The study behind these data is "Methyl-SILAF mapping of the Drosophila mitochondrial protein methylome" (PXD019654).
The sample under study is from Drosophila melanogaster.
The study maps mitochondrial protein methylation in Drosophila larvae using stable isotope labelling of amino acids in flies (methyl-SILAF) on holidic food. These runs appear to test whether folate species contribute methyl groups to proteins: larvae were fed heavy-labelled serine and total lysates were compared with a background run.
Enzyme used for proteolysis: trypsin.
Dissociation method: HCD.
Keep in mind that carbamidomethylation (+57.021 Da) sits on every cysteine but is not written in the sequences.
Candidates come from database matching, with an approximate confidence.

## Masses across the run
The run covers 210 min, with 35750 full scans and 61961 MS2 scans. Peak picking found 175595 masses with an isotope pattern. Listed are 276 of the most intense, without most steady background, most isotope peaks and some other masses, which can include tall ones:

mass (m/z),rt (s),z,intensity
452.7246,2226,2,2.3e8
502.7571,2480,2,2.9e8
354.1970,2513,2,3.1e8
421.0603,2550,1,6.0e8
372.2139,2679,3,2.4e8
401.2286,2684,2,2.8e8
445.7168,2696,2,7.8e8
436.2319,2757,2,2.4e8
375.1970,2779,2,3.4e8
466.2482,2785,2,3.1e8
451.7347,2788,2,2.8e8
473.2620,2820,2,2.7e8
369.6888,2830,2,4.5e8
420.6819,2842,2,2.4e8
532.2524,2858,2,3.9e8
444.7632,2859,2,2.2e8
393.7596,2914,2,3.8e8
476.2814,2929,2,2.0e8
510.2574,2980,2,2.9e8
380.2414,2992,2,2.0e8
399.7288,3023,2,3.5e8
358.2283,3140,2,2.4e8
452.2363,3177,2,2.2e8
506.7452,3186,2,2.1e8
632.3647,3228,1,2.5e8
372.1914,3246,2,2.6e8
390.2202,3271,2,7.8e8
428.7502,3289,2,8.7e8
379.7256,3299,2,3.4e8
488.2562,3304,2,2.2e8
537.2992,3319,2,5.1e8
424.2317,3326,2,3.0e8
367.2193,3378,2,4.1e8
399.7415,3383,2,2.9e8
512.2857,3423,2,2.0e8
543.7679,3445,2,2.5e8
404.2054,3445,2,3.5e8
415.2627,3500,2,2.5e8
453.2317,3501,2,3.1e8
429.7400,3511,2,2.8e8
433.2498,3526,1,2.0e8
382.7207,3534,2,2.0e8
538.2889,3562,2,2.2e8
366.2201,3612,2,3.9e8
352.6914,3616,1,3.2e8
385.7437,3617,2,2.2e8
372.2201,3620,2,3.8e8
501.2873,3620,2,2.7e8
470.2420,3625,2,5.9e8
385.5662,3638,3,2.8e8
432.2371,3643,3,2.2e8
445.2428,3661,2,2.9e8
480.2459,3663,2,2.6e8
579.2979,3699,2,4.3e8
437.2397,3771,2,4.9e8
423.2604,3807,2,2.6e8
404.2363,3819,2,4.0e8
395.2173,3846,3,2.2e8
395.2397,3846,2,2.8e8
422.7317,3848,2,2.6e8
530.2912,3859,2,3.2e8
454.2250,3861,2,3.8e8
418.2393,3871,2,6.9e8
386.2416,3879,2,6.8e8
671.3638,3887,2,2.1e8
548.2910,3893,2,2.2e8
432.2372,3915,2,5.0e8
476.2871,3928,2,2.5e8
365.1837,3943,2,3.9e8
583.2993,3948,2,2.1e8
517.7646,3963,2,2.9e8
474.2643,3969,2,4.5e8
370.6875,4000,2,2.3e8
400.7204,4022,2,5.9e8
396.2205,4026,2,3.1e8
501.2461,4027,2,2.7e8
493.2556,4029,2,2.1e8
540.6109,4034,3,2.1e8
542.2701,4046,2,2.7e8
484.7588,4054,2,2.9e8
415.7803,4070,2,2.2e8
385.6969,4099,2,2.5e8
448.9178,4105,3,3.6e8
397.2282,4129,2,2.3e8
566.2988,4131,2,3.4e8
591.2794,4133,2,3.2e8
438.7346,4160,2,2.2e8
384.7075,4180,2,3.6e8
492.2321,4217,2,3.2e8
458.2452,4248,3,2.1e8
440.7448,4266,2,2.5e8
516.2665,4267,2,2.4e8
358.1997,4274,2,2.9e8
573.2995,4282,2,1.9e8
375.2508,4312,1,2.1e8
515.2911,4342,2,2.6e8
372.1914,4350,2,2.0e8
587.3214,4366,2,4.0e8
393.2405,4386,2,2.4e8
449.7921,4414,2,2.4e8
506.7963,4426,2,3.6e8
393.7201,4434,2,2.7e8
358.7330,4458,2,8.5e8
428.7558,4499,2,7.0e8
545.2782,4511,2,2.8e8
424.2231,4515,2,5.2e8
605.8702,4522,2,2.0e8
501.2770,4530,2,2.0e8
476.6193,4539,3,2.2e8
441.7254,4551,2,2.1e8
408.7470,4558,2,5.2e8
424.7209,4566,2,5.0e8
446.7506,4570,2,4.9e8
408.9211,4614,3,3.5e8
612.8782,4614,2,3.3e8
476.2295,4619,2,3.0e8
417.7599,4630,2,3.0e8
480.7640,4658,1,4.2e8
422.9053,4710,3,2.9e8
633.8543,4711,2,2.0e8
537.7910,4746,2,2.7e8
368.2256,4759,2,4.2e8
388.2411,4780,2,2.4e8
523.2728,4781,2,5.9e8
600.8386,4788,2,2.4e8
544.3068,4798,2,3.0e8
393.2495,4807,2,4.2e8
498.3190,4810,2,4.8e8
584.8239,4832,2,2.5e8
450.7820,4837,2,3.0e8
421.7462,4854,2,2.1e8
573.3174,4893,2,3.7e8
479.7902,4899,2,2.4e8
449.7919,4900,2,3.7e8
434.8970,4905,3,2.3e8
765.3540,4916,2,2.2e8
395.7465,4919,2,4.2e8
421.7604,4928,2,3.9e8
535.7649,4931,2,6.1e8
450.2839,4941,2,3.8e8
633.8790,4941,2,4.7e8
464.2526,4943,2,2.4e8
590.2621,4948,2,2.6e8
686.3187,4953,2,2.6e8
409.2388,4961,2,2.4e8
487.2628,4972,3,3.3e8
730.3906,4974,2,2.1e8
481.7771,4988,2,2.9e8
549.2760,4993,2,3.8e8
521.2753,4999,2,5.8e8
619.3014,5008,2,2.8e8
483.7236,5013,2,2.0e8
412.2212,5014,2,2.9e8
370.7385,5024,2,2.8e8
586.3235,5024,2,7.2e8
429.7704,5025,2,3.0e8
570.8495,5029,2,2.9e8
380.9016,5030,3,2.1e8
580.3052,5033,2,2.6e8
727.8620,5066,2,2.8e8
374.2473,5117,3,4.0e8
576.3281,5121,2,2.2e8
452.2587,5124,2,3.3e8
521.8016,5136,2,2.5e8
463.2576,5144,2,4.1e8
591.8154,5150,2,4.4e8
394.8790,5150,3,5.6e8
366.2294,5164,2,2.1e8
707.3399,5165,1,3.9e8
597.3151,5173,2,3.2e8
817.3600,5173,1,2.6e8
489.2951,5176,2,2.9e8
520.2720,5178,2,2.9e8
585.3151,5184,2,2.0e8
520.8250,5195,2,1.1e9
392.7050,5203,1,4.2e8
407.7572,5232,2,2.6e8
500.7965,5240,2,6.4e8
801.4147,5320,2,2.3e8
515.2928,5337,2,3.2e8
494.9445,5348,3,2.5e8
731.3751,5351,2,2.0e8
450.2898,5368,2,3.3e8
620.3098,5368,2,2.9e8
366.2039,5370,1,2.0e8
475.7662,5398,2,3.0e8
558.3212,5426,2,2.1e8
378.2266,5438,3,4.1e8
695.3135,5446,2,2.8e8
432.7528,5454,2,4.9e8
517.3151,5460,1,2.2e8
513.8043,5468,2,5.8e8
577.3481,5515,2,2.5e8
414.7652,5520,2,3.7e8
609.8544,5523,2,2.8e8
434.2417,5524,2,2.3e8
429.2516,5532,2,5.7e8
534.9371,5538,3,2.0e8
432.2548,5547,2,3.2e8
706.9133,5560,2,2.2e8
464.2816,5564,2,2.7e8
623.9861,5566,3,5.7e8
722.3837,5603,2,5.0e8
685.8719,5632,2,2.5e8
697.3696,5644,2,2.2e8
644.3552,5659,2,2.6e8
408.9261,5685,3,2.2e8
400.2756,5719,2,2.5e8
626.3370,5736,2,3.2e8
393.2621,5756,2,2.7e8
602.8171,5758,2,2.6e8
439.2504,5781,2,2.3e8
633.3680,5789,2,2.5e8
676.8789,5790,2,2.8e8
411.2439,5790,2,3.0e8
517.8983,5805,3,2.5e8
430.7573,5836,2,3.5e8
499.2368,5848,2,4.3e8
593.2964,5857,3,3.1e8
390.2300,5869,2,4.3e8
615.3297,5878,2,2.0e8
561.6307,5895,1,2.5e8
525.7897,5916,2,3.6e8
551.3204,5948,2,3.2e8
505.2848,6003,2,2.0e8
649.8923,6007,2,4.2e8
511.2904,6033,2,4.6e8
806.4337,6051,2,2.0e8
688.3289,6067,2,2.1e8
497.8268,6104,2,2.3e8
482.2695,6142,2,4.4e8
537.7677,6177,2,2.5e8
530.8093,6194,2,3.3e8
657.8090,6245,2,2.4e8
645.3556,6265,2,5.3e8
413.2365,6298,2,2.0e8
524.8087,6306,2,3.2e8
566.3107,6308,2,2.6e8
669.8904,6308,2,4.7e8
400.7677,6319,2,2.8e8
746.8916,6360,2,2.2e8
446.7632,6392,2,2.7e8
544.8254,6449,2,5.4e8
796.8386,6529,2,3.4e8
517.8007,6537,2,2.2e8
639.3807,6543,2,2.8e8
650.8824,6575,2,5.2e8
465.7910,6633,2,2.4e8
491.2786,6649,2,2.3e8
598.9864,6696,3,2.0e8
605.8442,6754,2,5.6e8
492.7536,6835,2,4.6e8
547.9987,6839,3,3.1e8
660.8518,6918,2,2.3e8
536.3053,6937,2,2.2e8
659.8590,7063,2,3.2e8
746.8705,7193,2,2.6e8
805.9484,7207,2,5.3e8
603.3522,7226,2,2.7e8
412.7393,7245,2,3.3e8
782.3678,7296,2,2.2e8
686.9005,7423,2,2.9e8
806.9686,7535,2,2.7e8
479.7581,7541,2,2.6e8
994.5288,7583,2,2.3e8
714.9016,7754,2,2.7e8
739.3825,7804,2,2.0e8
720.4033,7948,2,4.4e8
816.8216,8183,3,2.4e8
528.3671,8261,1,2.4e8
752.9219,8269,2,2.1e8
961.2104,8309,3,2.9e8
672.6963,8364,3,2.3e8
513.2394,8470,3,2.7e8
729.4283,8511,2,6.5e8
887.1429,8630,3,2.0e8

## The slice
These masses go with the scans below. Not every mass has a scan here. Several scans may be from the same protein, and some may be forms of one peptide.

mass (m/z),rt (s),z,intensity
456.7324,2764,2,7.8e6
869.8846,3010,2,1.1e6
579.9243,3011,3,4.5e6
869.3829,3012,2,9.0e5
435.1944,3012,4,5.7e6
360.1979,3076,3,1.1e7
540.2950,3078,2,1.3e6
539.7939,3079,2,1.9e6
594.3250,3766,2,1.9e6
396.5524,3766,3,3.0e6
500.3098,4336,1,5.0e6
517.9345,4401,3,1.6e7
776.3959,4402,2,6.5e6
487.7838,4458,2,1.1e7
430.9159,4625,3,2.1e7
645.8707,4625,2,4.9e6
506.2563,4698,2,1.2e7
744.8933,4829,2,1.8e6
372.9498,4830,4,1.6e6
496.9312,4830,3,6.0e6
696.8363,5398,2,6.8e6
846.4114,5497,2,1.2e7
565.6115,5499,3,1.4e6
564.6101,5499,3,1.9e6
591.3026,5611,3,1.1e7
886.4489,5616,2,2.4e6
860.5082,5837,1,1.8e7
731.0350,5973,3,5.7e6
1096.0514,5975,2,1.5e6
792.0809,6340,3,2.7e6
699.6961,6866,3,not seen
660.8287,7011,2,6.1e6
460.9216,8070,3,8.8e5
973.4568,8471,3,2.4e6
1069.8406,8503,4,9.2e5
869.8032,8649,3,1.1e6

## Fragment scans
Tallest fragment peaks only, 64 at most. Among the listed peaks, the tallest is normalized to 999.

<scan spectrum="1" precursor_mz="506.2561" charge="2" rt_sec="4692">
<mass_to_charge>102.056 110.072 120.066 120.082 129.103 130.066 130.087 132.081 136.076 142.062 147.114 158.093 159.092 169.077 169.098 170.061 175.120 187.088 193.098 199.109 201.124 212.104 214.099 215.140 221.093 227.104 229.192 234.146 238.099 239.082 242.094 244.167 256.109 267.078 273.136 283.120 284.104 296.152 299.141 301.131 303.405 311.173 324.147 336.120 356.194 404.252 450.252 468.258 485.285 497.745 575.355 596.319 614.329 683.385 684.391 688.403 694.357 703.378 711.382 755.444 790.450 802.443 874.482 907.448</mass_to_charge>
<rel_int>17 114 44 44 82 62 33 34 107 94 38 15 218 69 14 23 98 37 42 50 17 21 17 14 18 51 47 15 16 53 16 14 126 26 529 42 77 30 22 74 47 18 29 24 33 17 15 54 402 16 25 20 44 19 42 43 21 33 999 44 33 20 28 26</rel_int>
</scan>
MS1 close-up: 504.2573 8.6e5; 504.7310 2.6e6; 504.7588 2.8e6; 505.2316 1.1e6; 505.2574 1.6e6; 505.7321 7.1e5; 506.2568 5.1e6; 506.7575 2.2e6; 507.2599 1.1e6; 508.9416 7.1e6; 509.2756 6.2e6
Peak labels: {"y1 +R": 175.120, "y4 +PNV": 485.285, "y5 +E": 614.329, "y6 +P": 711.382, "y6^2": 356.194, "b2 +NW": 301.131, "y1-NH3": 158.093, "y4-NH3": 468.258, "y5-H2O": 596.319, "y6-NH3": 694.357, "b2-H2O": 283.120, "b2-NH3": 284.104, "a2": 273.136, "prec-NH3^2": 497.745, "internal PE-CO": 199.109, "internal PN": 212.104, "internal PE": 227.104, "internal PNV": 311.173, "imm E": 102.056, "imm W": 159.092}
Putative IDs:
1. NWPEPNVR (98%)

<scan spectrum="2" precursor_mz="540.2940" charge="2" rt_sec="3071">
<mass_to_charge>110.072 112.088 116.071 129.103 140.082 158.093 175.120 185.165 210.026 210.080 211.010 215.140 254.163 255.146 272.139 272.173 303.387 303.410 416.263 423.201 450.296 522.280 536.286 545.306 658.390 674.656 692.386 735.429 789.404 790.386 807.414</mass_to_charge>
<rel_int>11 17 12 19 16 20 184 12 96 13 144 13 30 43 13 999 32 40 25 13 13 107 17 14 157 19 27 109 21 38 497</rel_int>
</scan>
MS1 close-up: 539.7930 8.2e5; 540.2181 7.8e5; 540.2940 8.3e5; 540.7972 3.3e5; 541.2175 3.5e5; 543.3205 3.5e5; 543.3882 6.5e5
Peak labels: {"y1 +R": 175.120, "y2 +P": 272.173, "b4": 423.201, "b5 +I": 536.286, "b6 +R": 692.386, "b7 +D": 807.414, "y1-NH3": 158.093, "y2-H2O": 254.163, "y2-NH3": 255.146, "b7-H2O": 789.404, "b7-NH3": 790.386, "internal RD": 272.139, "internal DHIR": 522.280, "imm H": 110.072, "imm R-NH3": 112.088}
Putative IDs:
1. GIDHIRDPR with an M+1 precursor (99%)

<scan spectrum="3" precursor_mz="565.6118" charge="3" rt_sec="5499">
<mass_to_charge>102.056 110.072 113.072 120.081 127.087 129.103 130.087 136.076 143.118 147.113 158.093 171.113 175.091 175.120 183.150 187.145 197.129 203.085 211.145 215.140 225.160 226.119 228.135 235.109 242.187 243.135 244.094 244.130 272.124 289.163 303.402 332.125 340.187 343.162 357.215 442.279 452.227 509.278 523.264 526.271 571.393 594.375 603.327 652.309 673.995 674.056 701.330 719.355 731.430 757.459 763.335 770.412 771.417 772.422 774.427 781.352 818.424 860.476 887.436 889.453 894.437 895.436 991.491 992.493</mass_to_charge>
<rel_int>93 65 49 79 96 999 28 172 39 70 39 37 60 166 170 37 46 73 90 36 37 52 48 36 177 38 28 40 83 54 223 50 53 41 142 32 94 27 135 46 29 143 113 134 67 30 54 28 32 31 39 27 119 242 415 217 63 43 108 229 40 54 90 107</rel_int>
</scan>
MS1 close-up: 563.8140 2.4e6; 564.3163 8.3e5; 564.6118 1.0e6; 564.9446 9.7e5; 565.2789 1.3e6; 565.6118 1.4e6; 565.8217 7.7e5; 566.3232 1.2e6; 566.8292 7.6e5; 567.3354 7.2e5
Peak labels: {"y1 +R": 175.120, "y2 +N": 289.163, "y3 +Y": 452.227, "y4 +A": 523.264, "y5 +E": 652.309, "y6 +E": 781.352, "y7 +I": 894.437, "y8 +P": 991.491, "b2 +AM": 203.085, "b7": 701.330, "y1-NH3": 158.093, "y6-H2O": 763.335, "a2": 175.091, "internal DGV": 272.124, "internal PIE": 340.187, "internal VQD": 343.162, "imm E": 102.056, "imm Y": 136.076, "y7 isotope": 895.436, "y8 isotope": 992.493}
Putative IDs:
1. AMVQDGVPIEEAYNR with an M+3 precursor (99%)

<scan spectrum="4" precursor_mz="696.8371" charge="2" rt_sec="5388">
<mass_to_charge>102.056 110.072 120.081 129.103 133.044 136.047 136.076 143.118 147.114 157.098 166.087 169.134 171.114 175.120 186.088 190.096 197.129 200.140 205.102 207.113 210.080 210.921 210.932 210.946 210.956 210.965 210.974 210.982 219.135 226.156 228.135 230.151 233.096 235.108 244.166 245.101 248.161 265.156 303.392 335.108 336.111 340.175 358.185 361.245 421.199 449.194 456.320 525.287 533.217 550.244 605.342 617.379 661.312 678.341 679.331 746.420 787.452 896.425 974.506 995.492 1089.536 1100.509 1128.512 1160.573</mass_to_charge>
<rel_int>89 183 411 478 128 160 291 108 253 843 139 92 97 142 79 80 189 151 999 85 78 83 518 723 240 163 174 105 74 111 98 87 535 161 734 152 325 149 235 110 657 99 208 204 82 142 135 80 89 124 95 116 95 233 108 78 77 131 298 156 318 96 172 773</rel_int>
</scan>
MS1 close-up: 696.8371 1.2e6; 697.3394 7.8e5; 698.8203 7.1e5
Peak labels: {"y1 +F": 166.087, "y2 +V": 265.156, "y5 +RPV": 617.379, "y6 +E": 746.420, "y8 +NN": 974.506, "y9 +D": 1089.536, "y10 +A": 1160.573, "b2 +TM": 233.096, "b10": 1128.512, "a2": 205.102, "imm E": 102.056, "imm F": 120.081}
Putative IDs:
1. TMADNNERPVVF (99%)

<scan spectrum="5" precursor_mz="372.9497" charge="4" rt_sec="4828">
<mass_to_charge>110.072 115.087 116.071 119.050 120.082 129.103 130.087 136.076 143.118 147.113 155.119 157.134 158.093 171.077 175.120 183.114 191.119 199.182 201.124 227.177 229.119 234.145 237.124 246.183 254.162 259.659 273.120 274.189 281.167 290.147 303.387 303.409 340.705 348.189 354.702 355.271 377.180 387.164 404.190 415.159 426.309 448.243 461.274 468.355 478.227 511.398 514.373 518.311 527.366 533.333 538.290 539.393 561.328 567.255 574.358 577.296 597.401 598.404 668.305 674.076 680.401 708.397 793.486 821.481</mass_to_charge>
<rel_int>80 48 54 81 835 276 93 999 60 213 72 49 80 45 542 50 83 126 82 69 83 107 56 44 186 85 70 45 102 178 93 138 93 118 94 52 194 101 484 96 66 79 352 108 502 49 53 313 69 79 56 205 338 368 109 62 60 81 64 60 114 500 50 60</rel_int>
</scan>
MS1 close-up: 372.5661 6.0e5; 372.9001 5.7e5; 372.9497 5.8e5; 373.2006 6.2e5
Peak labels: {"y1 +R": 175.120, "y2 +D": 290.147, "y3 +N": 404.190, "y4 +Y": 567.255, "y5 +T": 668.305, "b2 +RP": 254.162, "b4 +HG": 448.243, "b5 +L": 561.328, "b5^2": 281.167, "b6 +F": 708.397, "b6^2": 354.702, "b7 +I": 821.481, "y1-NH3": 158.093, "y2-NH3": 273.120, "y3-NH3": 387.164, "a5": 533.333, "a6": 680.401, "a7": 793.486, "imm H": 110.072, "imm F": 120.082, "imm Y": 136.076}
Putative IDs:
1. RPHGLFITYNDR (99%)
Probable co-eluting peptide: KLLIAVTSDR (3+, m/z 372.57): b3 355.271, y3 377.180, b4 468.355, y4 478.227, b5 539.393, y5 577.296

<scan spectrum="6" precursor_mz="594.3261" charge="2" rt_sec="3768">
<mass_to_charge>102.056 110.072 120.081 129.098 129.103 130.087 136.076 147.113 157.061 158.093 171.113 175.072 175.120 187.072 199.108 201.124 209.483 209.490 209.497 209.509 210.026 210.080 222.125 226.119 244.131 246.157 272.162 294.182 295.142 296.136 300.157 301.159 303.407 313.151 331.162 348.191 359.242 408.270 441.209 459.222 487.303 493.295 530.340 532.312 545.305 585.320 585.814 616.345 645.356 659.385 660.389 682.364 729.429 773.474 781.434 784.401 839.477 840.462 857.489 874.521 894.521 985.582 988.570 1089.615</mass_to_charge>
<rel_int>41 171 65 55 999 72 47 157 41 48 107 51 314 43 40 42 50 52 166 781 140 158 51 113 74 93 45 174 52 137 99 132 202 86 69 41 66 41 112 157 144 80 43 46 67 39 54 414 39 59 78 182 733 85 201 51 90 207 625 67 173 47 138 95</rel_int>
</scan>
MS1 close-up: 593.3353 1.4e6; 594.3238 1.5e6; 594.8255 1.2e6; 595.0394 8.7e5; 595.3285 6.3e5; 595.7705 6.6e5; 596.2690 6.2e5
Peak labels: {"y1 +R": 175.120, "y2 +A": 246.157, "y3 +L": 359.242, "y4 +Q": 487.303, "y5 +E": 616.345, "y6 +L": 729.429, "y7 +Q": 857.489, "y8 +K": 985.582, "y8^2": 493.295, "b3 +SDK": 331.162, "b4 +Q": 459.222, "y1-NH3": 158.093, "y7-H2O": 839.477, "y7-NH3": 840.462, "b3-H2O": 313.151, "b4-H2O": 441.209, "a2": 175.072, "prec-H2O^2": 585.320, "prec-NH3^2": 585.814, "imm E": 102.056}
Putative IDs:
1. SDKQLEQLAR (99%)

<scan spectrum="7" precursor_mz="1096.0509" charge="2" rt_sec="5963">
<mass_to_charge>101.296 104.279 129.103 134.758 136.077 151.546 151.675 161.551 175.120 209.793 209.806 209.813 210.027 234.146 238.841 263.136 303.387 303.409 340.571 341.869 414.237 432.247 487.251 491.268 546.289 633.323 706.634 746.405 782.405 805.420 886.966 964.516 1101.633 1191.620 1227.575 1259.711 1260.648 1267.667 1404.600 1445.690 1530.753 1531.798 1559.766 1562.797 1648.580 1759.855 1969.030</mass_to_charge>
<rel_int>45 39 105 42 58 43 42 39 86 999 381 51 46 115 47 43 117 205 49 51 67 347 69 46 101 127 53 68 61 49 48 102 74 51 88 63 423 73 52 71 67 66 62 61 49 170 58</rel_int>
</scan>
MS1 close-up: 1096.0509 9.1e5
Peak labels: {"y2 +SK": 234.146, "y4 +PT": 432.247, "y5 +N": 546.289, "y6 +S": 633.323, "y7 +L": 746.405, "y9 +FA": 964.516, "y12 +PVV": 1259.711, "y16^2": 886.966, "b11": 1227.575, "b13 +FA": 1445.690, "b16 +LSN": 1759.855, "y1-H2O": 129.103, "y4-H2O": 414.237}
Putative IDs:
1. TMADNNERPVVFALSNPTSK (90%)

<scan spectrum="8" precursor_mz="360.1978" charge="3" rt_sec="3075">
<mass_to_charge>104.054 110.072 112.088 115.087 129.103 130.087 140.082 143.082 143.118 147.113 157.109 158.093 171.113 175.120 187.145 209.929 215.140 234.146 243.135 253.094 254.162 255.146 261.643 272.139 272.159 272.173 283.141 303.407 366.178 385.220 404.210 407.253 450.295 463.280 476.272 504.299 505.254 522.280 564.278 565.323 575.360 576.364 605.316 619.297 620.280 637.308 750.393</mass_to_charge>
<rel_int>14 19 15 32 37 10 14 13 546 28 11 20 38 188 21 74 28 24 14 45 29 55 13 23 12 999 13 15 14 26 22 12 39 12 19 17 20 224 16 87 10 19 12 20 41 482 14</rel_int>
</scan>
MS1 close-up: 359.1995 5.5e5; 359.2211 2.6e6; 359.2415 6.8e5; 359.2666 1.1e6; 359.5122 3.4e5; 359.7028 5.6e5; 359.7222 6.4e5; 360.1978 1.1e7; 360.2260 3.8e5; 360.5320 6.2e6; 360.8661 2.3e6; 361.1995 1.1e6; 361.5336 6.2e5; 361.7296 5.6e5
Peak labels: {"y1 +R": 175.120, "y2 +P": 272.173, "b2 +GI": 171.113, "b7^2": 404.210, "y1-H2O": 157.109, "y1-NH3": 158.093, "y2-H2O": 254.162, "y2-NH3": 255.146, "a2": 143.118, "internal DH": 253.094, "internal IDH": 366.178, "internal IRD": 385.220, "internal HIR": 407.253, "internal DHIR": 522.280, "imm H": 110.072, "imm R-NH3": 112.088}
Putative IDs:
1. GIDHIRDPR (85%)
2. something unlisted (15%)

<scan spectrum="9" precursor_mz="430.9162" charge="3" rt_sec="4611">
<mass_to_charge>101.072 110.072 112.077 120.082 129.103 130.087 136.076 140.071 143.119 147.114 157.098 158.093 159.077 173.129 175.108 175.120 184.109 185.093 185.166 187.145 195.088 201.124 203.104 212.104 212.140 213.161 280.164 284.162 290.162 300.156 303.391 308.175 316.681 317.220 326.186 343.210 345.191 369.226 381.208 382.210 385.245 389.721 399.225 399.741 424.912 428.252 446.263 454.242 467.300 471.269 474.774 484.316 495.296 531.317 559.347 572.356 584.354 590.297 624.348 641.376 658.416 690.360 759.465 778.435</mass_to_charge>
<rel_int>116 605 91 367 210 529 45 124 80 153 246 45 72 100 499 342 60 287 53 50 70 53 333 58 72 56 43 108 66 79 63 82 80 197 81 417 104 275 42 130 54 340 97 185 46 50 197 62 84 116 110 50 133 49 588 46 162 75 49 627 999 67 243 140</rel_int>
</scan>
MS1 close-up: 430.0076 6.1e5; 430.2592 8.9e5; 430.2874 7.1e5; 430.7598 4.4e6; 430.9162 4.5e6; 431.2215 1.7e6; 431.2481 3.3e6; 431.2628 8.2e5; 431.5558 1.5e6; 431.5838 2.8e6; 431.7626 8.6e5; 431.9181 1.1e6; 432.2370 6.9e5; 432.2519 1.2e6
Peak labels: {"y1 +R": 175.120, "y3 +PA": 343.210, "y4 +Q": 471.269, "y5 +L": 584.354, "y6 +G": 641.376, "y7 +H": 778.435, "y7^2": 389.721, "y8^2 +I": 446.263, "y10^2 +LG": 531.317, "y1-NH3": 158.093, "y3-NH3": 326.186, "y4-NH3": 454.242, "y6-NH3": 624.348, "y7-NH3^2": 381.208, "b2-H2O": 212.104, "b4-H2O": 382.210, "b5-H2O": 495.296, "b6-H2O^2": 316.681, "b7-NH3": 690.360, "b7-H2O^2": 345.191, "a1": 101.072, "prec-H2O^3": 424.912, "internal GIH": 308.175, "internal TLGI": 385.245, "imm H": 110.072}
Putative IDs:
1. QTLGIHGLQPAR (99%)

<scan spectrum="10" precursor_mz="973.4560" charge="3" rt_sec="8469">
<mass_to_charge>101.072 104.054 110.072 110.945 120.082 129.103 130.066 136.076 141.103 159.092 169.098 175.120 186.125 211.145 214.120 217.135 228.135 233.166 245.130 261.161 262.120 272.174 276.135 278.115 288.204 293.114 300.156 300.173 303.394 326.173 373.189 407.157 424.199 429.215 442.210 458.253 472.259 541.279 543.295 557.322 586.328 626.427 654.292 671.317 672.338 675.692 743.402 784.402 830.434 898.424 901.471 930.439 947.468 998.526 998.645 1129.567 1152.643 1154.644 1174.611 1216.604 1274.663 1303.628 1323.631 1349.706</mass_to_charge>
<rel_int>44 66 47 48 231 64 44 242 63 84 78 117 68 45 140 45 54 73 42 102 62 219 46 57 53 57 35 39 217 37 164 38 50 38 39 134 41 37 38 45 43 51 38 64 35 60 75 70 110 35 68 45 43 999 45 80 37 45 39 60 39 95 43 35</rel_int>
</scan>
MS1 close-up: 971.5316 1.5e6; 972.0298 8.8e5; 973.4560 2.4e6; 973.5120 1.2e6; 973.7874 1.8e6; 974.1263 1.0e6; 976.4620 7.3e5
Peak labels: {"y1 +R": 175.120, "y2 +P": 272.174, "y3 +W": 458.253, "y4 +V": 557.322, "y5 +W": 743.402, "y6 +S": 830.434, "y7 +A": 901.471, "y8 +P": 998.526, "y9 +M": 1129.567, "y10 +S": 1216.604, "y11 +S": 1303.628, "b2 +WL": 300.173, "b3 +E": 429.215, "b5 +NQ": 671.317, "b6 +L": 784.402, "b7 +Y": 947.468, "b5-NH3": 654.292, "b7-NH3": 930.439, "internal PA-CO": 141.103, "internal PA": 169.098, "internal NF": 262.120, "internal YN": 278.115, "internal YE": 293.114, "internal SWV": 373.189, "internal NYE": 407.157, "internal PASW": 442.210, "internal PASWV": 541.279, "imm Q": 101.072, "imm M": 104.054, "imm F": 120.082, "imm Y": 136.076, "imm W": 159.092}
Putative IDs:
1. WLENQLYNFNYESSMPASWVWPR with an M+1 precursor (85%)
2. WLENQLYNFN[Deamidated]YESSMPASWVWPR (10%)
3. WLENQLYN[Deamidated]FNYESSMPASWVWPR (5%)
A deamidated peptide is hard to tell from a heavier isotope of the unmodified one.

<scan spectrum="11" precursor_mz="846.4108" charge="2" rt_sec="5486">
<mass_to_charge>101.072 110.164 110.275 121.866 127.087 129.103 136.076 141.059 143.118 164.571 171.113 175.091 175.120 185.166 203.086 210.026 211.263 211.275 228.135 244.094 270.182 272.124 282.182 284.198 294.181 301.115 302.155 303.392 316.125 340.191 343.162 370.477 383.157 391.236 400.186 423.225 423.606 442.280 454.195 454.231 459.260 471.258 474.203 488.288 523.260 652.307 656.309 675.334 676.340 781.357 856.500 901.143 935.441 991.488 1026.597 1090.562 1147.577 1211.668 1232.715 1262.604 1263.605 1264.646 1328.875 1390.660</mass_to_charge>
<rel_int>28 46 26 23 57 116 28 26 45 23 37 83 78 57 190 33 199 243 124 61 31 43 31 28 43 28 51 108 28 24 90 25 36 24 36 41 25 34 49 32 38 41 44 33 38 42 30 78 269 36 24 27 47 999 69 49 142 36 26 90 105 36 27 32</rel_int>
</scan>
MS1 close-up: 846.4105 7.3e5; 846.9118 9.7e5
Peak labels: {"y1 +R": 175.120, "y4 +AYN": 523.260, "y5 +E": 652.307, "y6 +E": 781.357, "y8 +PI": 991.488, "y9 +V": 1090.562, "y10 +G": 1147.577, "y11 +D": 1262.604, "y12 +Q": 1390.660, "b2 +AM": 203.086, "b3 +V": 302.155, "a2": 175.091, "internal DGV": 272.124, "internal QDG": 301.115, "internal PIE": 340.191, "internal VQD": 343.162, "internal VQDG": 400.186, "internal MVQD": 474.203, "imm Q": 101.072, "imm Y": 136.076, "y11 isotope": 1263.605}
Putative IDs:
1. AMVQDGVPIEEAYNR (99%)

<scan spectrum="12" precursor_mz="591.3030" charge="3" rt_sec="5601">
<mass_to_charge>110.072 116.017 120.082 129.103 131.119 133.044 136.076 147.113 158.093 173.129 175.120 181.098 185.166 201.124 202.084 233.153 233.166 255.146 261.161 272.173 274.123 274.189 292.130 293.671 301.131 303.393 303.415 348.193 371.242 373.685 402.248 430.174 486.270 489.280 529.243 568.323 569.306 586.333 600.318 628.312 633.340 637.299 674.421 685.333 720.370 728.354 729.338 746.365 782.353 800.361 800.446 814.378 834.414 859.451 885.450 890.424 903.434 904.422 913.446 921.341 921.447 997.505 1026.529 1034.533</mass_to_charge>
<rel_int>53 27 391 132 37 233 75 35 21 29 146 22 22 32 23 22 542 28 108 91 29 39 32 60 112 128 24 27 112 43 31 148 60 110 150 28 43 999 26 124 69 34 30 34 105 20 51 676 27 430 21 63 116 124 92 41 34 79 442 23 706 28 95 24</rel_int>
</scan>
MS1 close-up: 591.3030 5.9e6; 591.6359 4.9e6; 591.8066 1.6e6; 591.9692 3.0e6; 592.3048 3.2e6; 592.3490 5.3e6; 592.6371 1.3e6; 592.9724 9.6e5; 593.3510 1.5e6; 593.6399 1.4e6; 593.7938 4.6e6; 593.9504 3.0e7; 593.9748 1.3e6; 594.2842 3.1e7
Peak labels: {"y1 +R": 175.120, "y2 +V": 274.189, "y3 +Q": 402.248, "y4 +S": 489.280, "y5 +P": 586.333, "y5^2": 293.671, "y6 +C": 746.365, "y6^2": 373.685, "y7 +I": 859.451, "b2 +YH": 301.131, "b3 +E": 430.174, "b4 +V": 529.243, "b5 +V": 628.312, "b6 +G": 685.333, "b7 +D": 800.361, "b8 +I": 913.446, "b9 +I": 1026.529, "y1-NH3": 158.093, "y5-H2O": 568.323, "y5-NH3": 569.306, "y6-H2O": 728.354, "y6-NH3": 729.338, "b7-H2O": 782.353, "a5": 600.318, "a8": 885.450, "internal IC": 274.123, "imm H": 110.072, "imm C(cam)": 133.044, "imm Y": 136.076}
Putative IDs:
1. YHEVVGDIICPSQVR (99%)

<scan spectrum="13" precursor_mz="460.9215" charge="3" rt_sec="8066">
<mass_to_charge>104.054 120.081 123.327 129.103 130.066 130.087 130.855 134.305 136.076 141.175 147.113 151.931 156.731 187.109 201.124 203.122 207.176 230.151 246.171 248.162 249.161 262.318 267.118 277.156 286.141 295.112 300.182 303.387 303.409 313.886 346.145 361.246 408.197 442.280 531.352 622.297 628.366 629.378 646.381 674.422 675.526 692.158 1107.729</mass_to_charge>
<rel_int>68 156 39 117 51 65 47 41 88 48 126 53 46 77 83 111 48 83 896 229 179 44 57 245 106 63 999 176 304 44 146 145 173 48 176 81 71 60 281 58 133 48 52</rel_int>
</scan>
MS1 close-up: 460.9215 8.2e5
Peak labels: {"y1 +K": 147.113, "y2 +T": 248.162, "y3 +L": 361.246, "y5 +GL": 531.352, "y6 +D": 646.381, "b2 +IY": 277.156, "b3 +M": 408.197, "b5 +VD": 622.297, "y1-H2O": 129.103, "y1-NH3": 130.087, "y2-H2O": 230.151, "y6-H2O": 628.366, "a2": 249.161, "internal IDG": 286.141, "internal MVD": 346.145, "imm M": 104.054, "imm Y": 136.076}
Putative IDs:
1. IYMVDIDGLLTK (99%)

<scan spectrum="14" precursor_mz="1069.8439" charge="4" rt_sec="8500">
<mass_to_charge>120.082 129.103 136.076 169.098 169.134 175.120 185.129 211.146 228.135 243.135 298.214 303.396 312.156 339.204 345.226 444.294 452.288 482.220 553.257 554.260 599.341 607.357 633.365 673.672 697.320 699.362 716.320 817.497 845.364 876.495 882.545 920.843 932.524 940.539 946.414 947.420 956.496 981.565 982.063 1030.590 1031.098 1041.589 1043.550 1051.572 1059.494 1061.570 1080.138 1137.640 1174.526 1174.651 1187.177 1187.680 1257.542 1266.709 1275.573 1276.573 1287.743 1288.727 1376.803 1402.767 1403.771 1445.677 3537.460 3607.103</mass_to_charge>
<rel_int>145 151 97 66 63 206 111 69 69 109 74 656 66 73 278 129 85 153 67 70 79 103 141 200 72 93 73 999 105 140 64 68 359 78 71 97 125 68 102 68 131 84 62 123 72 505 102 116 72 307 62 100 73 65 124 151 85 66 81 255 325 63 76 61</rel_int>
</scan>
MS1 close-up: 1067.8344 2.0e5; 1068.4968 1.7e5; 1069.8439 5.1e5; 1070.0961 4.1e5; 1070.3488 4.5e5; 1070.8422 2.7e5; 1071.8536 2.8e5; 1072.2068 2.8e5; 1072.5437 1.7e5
Peak labels: {"y1 +R": 175.120, "y3 +GL": 345.226, "y4 +V": 444.294, "y5 +Y": 607.357, "y8 +DPL": 932.524, "y9 +E": 1061.570, "y10 +L": 1174.651, "y11 +L": 1287.743, "y12 +D": 1402.767, "b2 +LA": 185.129, "b3 +L": 298.214, "b6 +YTA": 633.365, "b8 +LA": 817.497, "b19^2": 1030.590, "b20^2 +V": 1080.138, "b21^2 +D": 1137.640, "b22^2 +V": 1187.177, "y9-H2O": 1043.550, "internal LP": 211.146, "internal NI": 228.135, "internal LE": 243.135, "imm Y": 136.076, "b19^2 isotope": 1031.098, "b22^2 isotope": 1187.680, "y12 isotope": 1403.771}
Putative IDs:
1. LALYTALAGIKPHQCLPIVVDVGTNNIDLLEDPLYVGLR with an M+2 precursor (75%)
2. LALYTALAGIKPHQCLPIVVDVGTN[Deamidated]NIDLLEDPLYVGLR with an M+1 precursor (5%)
3. something unlisted (20%)
A deamidated peptide is hard to tell from a heavier isotope of the unmodified one.

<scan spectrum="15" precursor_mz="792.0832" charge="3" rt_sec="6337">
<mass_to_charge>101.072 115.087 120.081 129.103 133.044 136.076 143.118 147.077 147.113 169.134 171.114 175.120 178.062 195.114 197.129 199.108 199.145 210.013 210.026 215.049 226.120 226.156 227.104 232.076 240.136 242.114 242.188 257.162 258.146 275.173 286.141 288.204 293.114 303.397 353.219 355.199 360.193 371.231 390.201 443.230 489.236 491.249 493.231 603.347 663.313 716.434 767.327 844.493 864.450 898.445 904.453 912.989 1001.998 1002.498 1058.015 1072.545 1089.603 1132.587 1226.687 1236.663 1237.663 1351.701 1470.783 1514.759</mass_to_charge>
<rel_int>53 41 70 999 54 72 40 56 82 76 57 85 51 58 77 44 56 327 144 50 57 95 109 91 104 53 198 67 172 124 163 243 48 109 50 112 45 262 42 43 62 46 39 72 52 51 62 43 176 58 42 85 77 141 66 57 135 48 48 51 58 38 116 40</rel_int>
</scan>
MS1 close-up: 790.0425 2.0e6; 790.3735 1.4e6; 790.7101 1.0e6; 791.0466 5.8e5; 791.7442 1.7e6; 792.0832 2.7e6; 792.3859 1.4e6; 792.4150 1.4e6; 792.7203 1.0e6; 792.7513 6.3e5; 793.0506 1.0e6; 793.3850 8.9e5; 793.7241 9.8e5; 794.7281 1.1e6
Peak labels: {"y1 +K": 147.113, "y2 +Q": 275.173, "y3 +D": 390.201, "y4 +T": 491.249, "y7 +PYL": 864.450, "y9 +PK": 1089.603, "y10 +F": 1236.663, "y11 +D": 1351.701, "y12 +Y": 1514.759, "y16^2": 1001.998, "b2 +IK": 242.188, "b3 +E": 371.231, "y1-H2O": 129.103, "y2-H2O": 257.162, "y2-NH3": 258.146, "y17-NH3^2": 1058.015, "b3-H2O": 353.219, "internal KEP": 355.199, "internal PVY": 360.193, "internal EPVY": 489.236, "internal YLTD": 493.231, "internal PVYEYD": 767.327, "imm Q": 101.072, "imm F": 120.081, "imm Y": 136.076, "y16^2 isotope": 1002.498, "y10 isotope": 1237.663}
Putative IDs:
1. IKEPVYEYDFPKPYLTDQK with an M+1 precursor (90%)

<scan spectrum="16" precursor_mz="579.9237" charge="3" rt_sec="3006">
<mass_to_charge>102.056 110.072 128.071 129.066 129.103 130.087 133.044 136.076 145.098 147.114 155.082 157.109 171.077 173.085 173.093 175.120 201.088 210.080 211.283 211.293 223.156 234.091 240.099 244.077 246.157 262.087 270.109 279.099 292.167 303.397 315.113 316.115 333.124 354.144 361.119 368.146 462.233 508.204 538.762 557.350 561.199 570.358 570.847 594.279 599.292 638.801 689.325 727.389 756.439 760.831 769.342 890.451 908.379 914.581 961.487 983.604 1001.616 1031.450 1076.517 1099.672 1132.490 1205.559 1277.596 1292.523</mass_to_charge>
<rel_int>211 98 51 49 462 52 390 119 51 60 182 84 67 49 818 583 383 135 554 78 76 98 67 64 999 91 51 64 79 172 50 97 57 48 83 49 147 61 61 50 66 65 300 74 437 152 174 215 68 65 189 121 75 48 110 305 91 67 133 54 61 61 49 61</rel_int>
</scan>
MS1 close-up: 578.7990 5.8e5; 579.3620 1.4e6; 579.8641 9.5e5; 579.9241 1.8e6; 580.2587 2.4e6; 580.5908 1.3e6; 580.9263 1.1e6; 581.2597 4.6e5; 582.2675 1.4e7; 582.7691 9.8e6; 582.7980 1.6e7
Peak labels: {"y1 +R": 175.120, "y2 +A": 246.157, "y4 +TD": 462.233, "y5 +H": 599.292, "y6 +K": 727.389, "y7 +Y": 890.451, "y8 +A": 961.487, "y9 +D": 1076.517, "y9^2": 538.762, "y10 +E": 1205.559, "y11^2 +A": 638.801, "y12^2 +T": 689.325, "y13^2 +C": 769.342, "b2 +AE": 201.088, "b3 +C": 361.119, "y1-H2O": 157.109, "y10-H2O^2": 594.279, "y13-NH3^2": 760.831, "a2": 173.093, "a3": 333.124, "internal CT-CO": 234.091, "internal CT-H2O": 244.077, "internal CT": 262.087, "internal YK": 292.167, "internal AED": 316.115, "internal HTD": 354.144, "imm E": 102.056, "imm H": 110.072, "imm C(cam)": 133.044, "imm Y": 136.076}
Putative IDs:
1. AECTAEDAYKHTDAR (99%)

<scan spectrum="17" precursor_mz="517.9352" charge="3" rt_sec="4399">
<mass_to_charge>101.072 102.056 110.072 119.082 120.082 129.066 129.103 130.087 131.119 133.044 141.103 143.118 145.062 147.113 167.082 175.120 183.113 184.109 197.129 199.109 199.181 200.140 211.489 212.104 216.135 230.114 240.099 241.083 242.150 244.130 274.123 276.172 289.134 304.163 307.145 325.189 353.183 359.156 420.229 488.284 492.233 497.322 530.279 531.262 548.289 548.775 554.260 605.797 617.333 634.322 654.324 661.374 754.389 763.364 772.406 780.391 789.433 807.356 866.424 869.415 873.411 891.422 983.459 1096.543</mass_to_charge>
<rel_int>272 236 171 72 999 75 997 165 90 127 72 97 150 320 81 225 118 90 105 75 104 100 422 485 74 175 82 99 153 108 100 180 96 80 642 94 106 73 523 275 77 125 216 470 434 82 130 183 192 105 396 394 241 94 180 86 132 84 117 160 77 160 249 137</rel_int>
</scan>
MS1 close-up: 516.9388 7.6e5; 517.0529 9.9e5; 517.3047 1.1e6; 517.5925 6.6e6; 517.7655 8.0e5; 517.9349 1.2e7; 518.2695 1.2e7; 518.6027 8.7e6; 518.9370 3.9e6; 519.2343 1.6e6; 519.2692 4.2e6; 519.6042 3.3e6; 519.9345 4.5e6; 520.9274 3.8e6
Peak labels: {"y1 +K": 147.113, "y2 +C": 307.145, "y3 +L": 420.229, "y4 +Q": 548.289, "y5 +L": 661.374, "y6 +Q": 789.433, "b2 +FK": 276.172, "b5 +TQE": 634.322, "b6 +E": 763.364, "b7 +Q": 891.422, "y1-H2O": 129.103, "y1-NH3": 130.087, "y2-H2O": 289.134, "y4-H2O": 530.279, "y4-NH3": 531.262, "y6-NH3": 772.406, "b7-H2O": 873.411, "internal TQE": 359.156, "imm Q": 101.072, "imm E": 102.056, "imm F": 120.082, "imm C(cam)": 133.044}
Putative IDs:
1. FKTQEEQLQLCK (99%)
Probable co-eluting peptide: SGVPNLNDHEAIER (3+, m/z 517.59): b2 145.062, y1 175.120, b3 244.130, y2 304.163, y4 488.284, y6 754.389, y7 869.415, y8 983.459, y9 1096.543

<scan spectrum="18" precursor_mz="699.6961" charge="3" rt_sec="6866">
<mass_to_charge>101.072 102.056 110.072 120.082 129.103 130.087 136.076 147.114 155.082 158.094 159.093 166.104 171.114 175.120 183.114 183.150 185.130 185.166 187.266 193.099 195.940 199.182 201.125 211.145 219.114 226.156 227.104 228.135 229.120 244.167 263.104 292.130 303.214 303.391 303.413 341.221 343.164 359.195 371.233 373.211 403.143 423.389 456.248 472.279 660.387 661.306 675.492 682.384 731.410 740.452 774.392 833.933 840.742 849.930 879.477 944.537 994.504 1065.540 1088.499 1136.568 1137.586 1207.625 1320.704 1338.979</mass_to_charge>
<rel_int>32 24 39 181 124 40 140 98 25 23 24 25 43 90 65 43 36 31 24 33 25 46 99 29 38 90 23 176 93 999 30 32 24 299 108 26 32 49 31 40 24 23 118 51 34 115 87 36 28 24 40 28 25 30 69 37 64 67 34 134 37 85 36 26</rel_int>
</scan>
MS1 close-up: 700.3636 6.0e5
Peak labels: {"y1 +R": 175.120, "y2 +K": 303.214, "y7": 879.477, "y8 +D": 994.504, "y9 +A": 1065.540, "y10 +A": 1136.568, "y11 +A": 1207.625, "y12 +L": 1320.704, "y15^2 +SYQ": 849.930, "b2 +LD": 229.120, "y1-NH3": 158.094, "a2": 201.125, "internal LEK": 371.233, "imm Q": 101.072, "imm E": 102.056, "imm Y": 136.076}
Putative IDs:
1. LDLGSYQLAAADYGNLEKR (99%)

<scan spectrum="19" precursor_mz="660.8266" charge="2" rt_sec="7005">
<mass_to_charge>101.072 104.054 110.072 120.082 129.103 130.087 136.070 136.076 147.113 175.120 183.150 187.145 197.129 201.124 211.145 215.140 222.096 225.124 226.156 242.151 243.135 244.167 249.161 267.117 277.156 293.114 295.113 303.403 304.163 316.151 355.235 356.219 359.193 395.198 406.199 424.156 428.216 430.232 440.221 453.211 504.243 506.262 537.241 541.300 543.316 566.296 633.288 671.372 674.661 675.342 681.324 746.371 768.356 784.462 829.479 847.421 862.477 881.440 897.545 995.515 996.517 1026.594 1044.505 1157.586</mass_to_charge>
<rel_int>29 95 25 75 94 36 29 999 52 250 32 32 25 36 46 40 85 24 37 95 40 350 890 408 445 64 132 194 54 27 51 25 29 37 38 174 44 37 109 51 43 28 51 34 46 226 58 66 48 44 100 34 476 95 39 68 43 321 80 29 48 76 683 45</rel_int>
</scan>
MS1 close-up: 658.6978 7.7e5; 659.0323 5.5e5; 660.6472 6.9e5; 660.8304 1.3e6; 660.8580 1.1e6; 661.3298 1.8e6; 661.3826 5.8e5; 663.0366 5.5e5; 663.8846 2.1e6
Peak labels: {"y1 +R": 175.120, "y3 +YD": 453.211, "y4 +L": 566.296, "y5 +D": 681.324, "y6 +S": 768.356, "y7 +L": 881.440, "y8 +Y": 1044.505, "y9 +L": 1157.586, "b2 +YL": 277.156, "b3 +Y": 440.221, "a2": 249.161, "internal LS": 201.124, "internal LSD": 316.151, "imm Y": 136.076}
Putative IDs:
1. YLYLSDLYDR (90%)
Probable co-eluting peptide: MYELIQIADPK (2+, m/z 660.85): y1 147.113, y2 244.167, b2 295.113, y3 359.193, b3 424.156, y4 430.232, b4 537.241, y5 543.316, y6 671.372, y7 784.462, y8 897.545, y9 1026.594

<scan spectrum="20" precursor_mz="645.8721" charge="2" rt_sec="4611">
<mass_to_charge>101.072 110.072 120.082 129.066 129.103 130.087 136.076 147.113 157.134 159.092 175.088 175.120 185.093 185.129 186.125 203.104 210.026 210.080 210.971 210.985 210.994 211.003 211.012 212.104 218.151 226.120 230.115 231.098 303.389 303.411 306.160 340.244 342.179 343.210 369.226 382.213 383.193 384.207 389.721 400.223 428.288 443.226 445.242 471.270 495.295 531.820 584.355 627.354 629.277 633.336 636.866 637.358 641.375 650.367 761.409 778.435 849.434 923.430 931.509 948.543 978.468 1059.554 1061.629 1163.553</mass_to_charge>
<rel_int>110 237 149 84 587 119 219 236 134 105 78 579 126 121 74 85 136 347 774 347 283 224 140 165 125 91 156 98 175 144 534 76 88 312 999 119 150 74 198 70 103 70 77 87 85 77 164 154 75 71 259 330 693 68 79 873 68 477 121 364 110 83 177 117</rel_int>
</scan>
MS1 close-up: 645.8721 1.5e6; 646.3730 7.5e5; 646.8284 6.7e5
The same neutral mass as scan 9, at another charge and at about the same time. The peaks in common include scan 9's y1, y3, y4, y5, y6, y7 and y7^2.
Peak labels: {"y1 +R": 175.120, "y3 +PA": 343.210, "y4 +Q": 471.270, "y5 +L": 584.355, "y6 +G": 641.375, "y7 +H": 778.435, "y7^2": 389.721, "y10 +LGI": 1061.629, "b2 +QT": 230.115, "b4 +LG": 400.223, "b6 +IH": 650.367, "y7-NH3": 761.409, "b2-H2O": 212.104, "b4-H2O": 382.213, "b4-NH3": 383.193, "b5-H2O": 495.295, "b6-NH3": 633.336, "b9-NH3": 931.509, "a1": 101.072, "prec-H2O^2": 636.866, "prec-NH3^2": 637.358, "internal QP": 226.120, "imm H": 110.072}
Putative IDs:
1. QTLGIHGLQPAR (99%)
Probable co-eluting peptide: KGQEFFADPPR (2+, m/z 646.33): b2 186.125, y3 369.226, b4 443.226, y7 849.434, b8 923.430, y8 978.468, y10 1163.553

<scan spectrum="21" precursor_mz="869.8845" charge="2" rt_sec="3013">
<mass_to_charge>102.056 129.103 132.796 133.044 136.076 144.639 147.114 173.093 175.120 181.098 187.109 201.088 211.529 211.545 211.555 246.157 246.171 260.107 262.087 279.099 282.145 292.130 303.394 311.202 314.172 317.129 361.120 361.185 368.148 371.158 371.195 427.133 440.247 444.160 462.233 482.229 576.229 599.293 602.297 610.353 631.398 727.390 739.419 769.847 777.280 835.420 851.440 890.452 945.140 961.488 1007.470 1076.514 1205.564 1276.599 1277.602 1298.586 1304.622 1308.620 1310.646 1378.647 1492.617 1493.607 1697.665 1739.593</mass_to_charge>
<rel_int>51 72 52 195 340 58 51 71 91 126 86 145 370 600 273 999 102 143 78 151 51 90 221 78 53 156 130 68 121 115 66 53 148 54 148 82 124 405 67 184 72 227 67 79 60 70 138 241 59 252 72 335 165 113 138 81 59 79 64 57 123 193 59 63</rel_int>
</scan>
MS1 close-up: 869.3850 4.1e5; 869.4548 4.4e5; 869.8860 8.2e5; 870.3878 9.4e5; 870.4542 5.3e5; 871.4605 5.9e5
Peak labels: {"y1 +R": 175.120, "y2 +A": 246.157, "y3 +D": 361.185, "y4 +T": 462.233, "y5 +H": 599.293, "y6 +K": 727.390, "y7 +Y": 890.452, "y8 +A": 961.488, "y9 +D": 1076.514, "y10 +E": 1205.564, "y11 +A": 1276.599, "b2 +AE": 201.088, "b3 +C": 361.120, "b7": 777.280, "b13": 1492.617, "b4-H2O": 444.160, "a2": 173.093, "internal CT": 262.087, "imm E": 102.056, "imm C(cam)": 133.044, "imm Y": 136.076, "y11 isotope": 1277.602}
Putative IDs:
1. AECTAEDAYKHTDAR with an M+1 precursor (99%)

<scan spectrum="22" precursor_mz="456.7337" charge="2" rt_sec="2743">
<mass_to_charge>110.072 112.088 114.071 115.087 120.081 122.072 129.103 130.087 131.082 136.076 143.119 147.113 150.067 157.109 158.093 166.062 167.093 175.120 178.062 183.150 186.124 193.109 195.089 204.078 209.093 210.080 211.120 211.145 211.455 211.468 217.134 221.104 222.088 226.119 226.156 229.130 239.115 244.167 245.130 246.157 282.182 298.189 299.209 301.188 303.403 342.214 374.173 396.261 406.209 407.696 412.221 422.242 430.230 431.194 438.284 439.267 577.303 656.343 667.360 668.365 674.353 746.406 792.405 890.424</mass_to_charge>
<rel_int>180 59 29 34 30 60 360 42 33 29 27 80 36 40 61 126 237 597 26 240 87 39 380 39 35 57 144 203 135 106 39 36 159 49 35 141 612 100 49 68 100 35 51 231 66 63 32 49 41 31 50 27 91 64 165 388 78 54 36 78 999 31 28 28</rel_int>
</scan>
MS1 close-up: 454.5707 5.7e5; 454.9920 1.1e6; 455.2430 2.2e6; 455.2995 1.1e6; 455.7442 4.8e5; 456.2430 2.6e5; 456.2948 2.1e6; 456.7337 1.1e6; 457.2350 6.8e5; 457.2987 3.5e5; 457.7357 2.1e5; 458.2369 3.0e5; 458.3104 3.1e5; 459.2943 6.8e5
Peak labels: {"y1 +K": 147.113, "y2 +P": 244.167, "y3 +G": 301.188, "y4 +E": 430.230, "y5 +F": 577.303, "y6 +P": 674.353, "y7^2 +H": 406.209, "b2 +TH": 239.115, "y1-H2O": 129.103, "y1-NH3": 130.087, "y2-H2O": 226.156, "y4-H2O": 412.221, "y6-H2O": 656.343, "b2-H2O": 221.104, "a2": 211.120, "internal PFE": 374.173, "internal PFEG": 431.194, "imm H": 110.072, "imm F": 120.081}
Putative IDs:
1. THPFEGPK (99%)

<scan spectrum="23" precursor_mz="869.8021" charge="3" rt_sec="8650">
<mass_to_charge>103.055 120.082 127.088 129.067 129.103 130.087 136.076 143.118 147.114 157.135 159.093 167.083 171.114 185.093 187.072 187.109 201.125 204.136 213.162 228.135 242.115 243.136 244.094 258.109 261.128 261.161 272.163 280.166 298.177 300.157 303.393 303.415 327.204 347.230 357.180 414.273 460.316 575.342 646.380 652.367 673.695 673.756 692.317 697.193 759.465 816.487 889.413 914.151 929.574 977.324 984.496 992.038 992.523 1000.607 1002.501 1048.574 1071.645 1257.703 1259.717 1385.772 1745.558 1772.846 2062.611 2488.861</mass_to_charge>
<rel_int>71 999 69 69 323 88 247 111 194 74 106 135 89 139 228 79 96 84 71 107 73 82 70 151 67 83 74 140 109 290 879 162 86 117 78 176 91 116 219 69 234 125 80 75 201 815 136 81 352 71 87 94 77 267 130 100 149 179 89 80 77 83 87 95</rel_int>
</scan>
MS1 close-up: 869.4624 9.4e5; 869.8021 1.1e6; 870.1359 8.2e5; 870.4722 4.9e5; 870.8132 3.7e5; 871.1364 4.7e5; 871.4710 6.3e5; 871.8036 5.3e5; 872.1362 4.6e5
Peak labels: {"y1 +K": 147.114, "y3 +TV": 347.230, "y4 +L": 460.316, "y5 +D": 575.342, "y6 +A": 646.380, "y7 +I": 759.465, "y8 +G": 816.487, "y9 +I": 929.574, "y10 +A": 1000.607, "y11 +A": 1071.645, "y13 +GE": 1257.703, "y15 +GA": 1385.772, "b7": 889.413, "b8 +L": 1002.501, "y1-H2O": 129.103, "y1-NH3": 130.087, "b8-H2O": 984.496, "b17-NH3": 1772.846, "internal AG": 129.067, "internal IG-CO": 143.118, "internal IG": 171.114, "internal GE": 187.072, "internal TV": 201.125, "internal AGE": 258.109, "internal FL": 261.161, "internal IAD": 300.157, "internal GIAD": 357.180, "imm F": 120.082, "imm Y": 136.076}
Putative IDs:
1. SFKDYTFLFAGAGEAAIGIADLTVK with an M+2 precursor (90%)

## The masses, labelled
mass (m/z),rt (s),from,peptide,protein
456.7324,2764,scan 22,THPFEGPK,mRpL38
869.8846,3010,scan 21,AECTAEDAYKHTDAR with an M+1 precursor,Men-b
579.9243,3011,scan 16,AECTAEDAYKHTDAR,Men-b
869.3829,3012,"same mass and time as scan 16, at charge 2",AECTAEDAYKHTDAR,Men-b
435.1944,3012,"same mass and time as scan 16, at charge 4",AECTAEDAYKHTDAR,Men-b
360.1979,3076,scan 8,GIDHIRDPR,Men-b
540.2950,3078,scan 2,GIDHIRDPR with an M+1 precursor,Men-b
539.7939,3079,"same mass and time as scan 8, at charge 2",GIDHIRDPR,Men-b
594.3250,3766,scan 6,SDKQLEQLAR,mRpL38
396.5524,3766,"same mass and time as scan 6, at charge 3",SDKQLEQLAR,mRpL38
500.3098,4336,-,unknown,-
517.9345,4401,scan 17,FKTQEEQLQLCK,Men-b
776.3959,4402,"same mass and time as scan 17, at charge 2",FKTQEEQLQLCK,Men-b
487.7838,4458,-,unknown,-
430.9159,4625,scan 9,QTLGIHGLQPAR,Men-b
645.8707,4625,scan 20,QTLGIHGLQPAR,Men-b
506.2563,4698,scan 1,NWPEPNVR,Men-b
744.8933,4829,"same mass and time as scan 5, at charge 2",RPHGLFITYNDR,Men-b
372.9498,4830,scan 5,RPHGLFITYNDR,Men-b
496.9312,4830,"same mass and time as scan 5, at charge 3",RPHGLFITYNDR,Men-b
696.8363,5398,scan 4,TMADNNERPVVF,Men-b
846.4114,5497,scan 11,AMVQDGVPIEEAYNR,Men-b
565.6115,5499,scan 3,AMVQDGVPIEEAYNR with an M+3 precursor,Men-b
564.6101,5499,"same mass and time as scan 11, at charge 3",AMVQDGVPIEEAYNR,Men-b
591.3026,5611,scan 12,YHEVVGDIICPSQVR,Men-b
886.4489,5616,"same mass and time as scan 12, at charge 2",YHEVVGDIICPSQVR,Men-b
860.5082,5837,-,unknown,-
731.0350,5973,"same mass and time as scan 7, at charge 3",TMADNNERPVVFALSNPTSK,Men-b
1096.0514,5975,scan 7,TMADNNERPVVFALSNPTSK,Men-b
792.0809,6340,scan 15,IKEPVYEYDFPKPYLTDQK with an M+1 precursor,mRpL38
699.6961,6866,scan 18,LDLGSYQLAAADYGNLEKR,mRpL38
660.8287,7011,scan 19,YLYLSDLYDR,Men-b
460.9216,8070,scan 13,IYMVDIDGLLTK,Men-b
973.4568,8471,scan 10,WLENQLYNFNYESSMPASWVWPR with an M+1 precursor,Men-b
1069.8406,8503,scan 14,LALYTALAGIKPHQCLPIVVDVGTNNIDLLEDPLYVGLR with an M+2 precursor (uncertain),Men-b
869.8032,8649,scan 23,SFKDYTFLFAGAGEAAIGIADLTVK with an M+2 precursor,Men-b

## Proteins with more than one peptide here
- Scans 1, 2, 3, 4, 5, 7, 8, 9, 10, 11, 12, 13, 14, 16, 17, 19, 20, 21 and 23: 15 peptides of Malic enzyme (Men-b, E1JIZ4). These scans cover residues 38-61, 74-97, 110-119, 157-168, 177-184, 212-250, 329-380, 433-467 and 578-600 of its 624 residues.
- Scans 6, 15, 18 and 22: 4 peptides of Large ribosomal subunit protein mL38 (mRpL38, Q9VY48). These scans cover residues 90-99, 264-282, 323-341 and 374-381 of its 416 residues.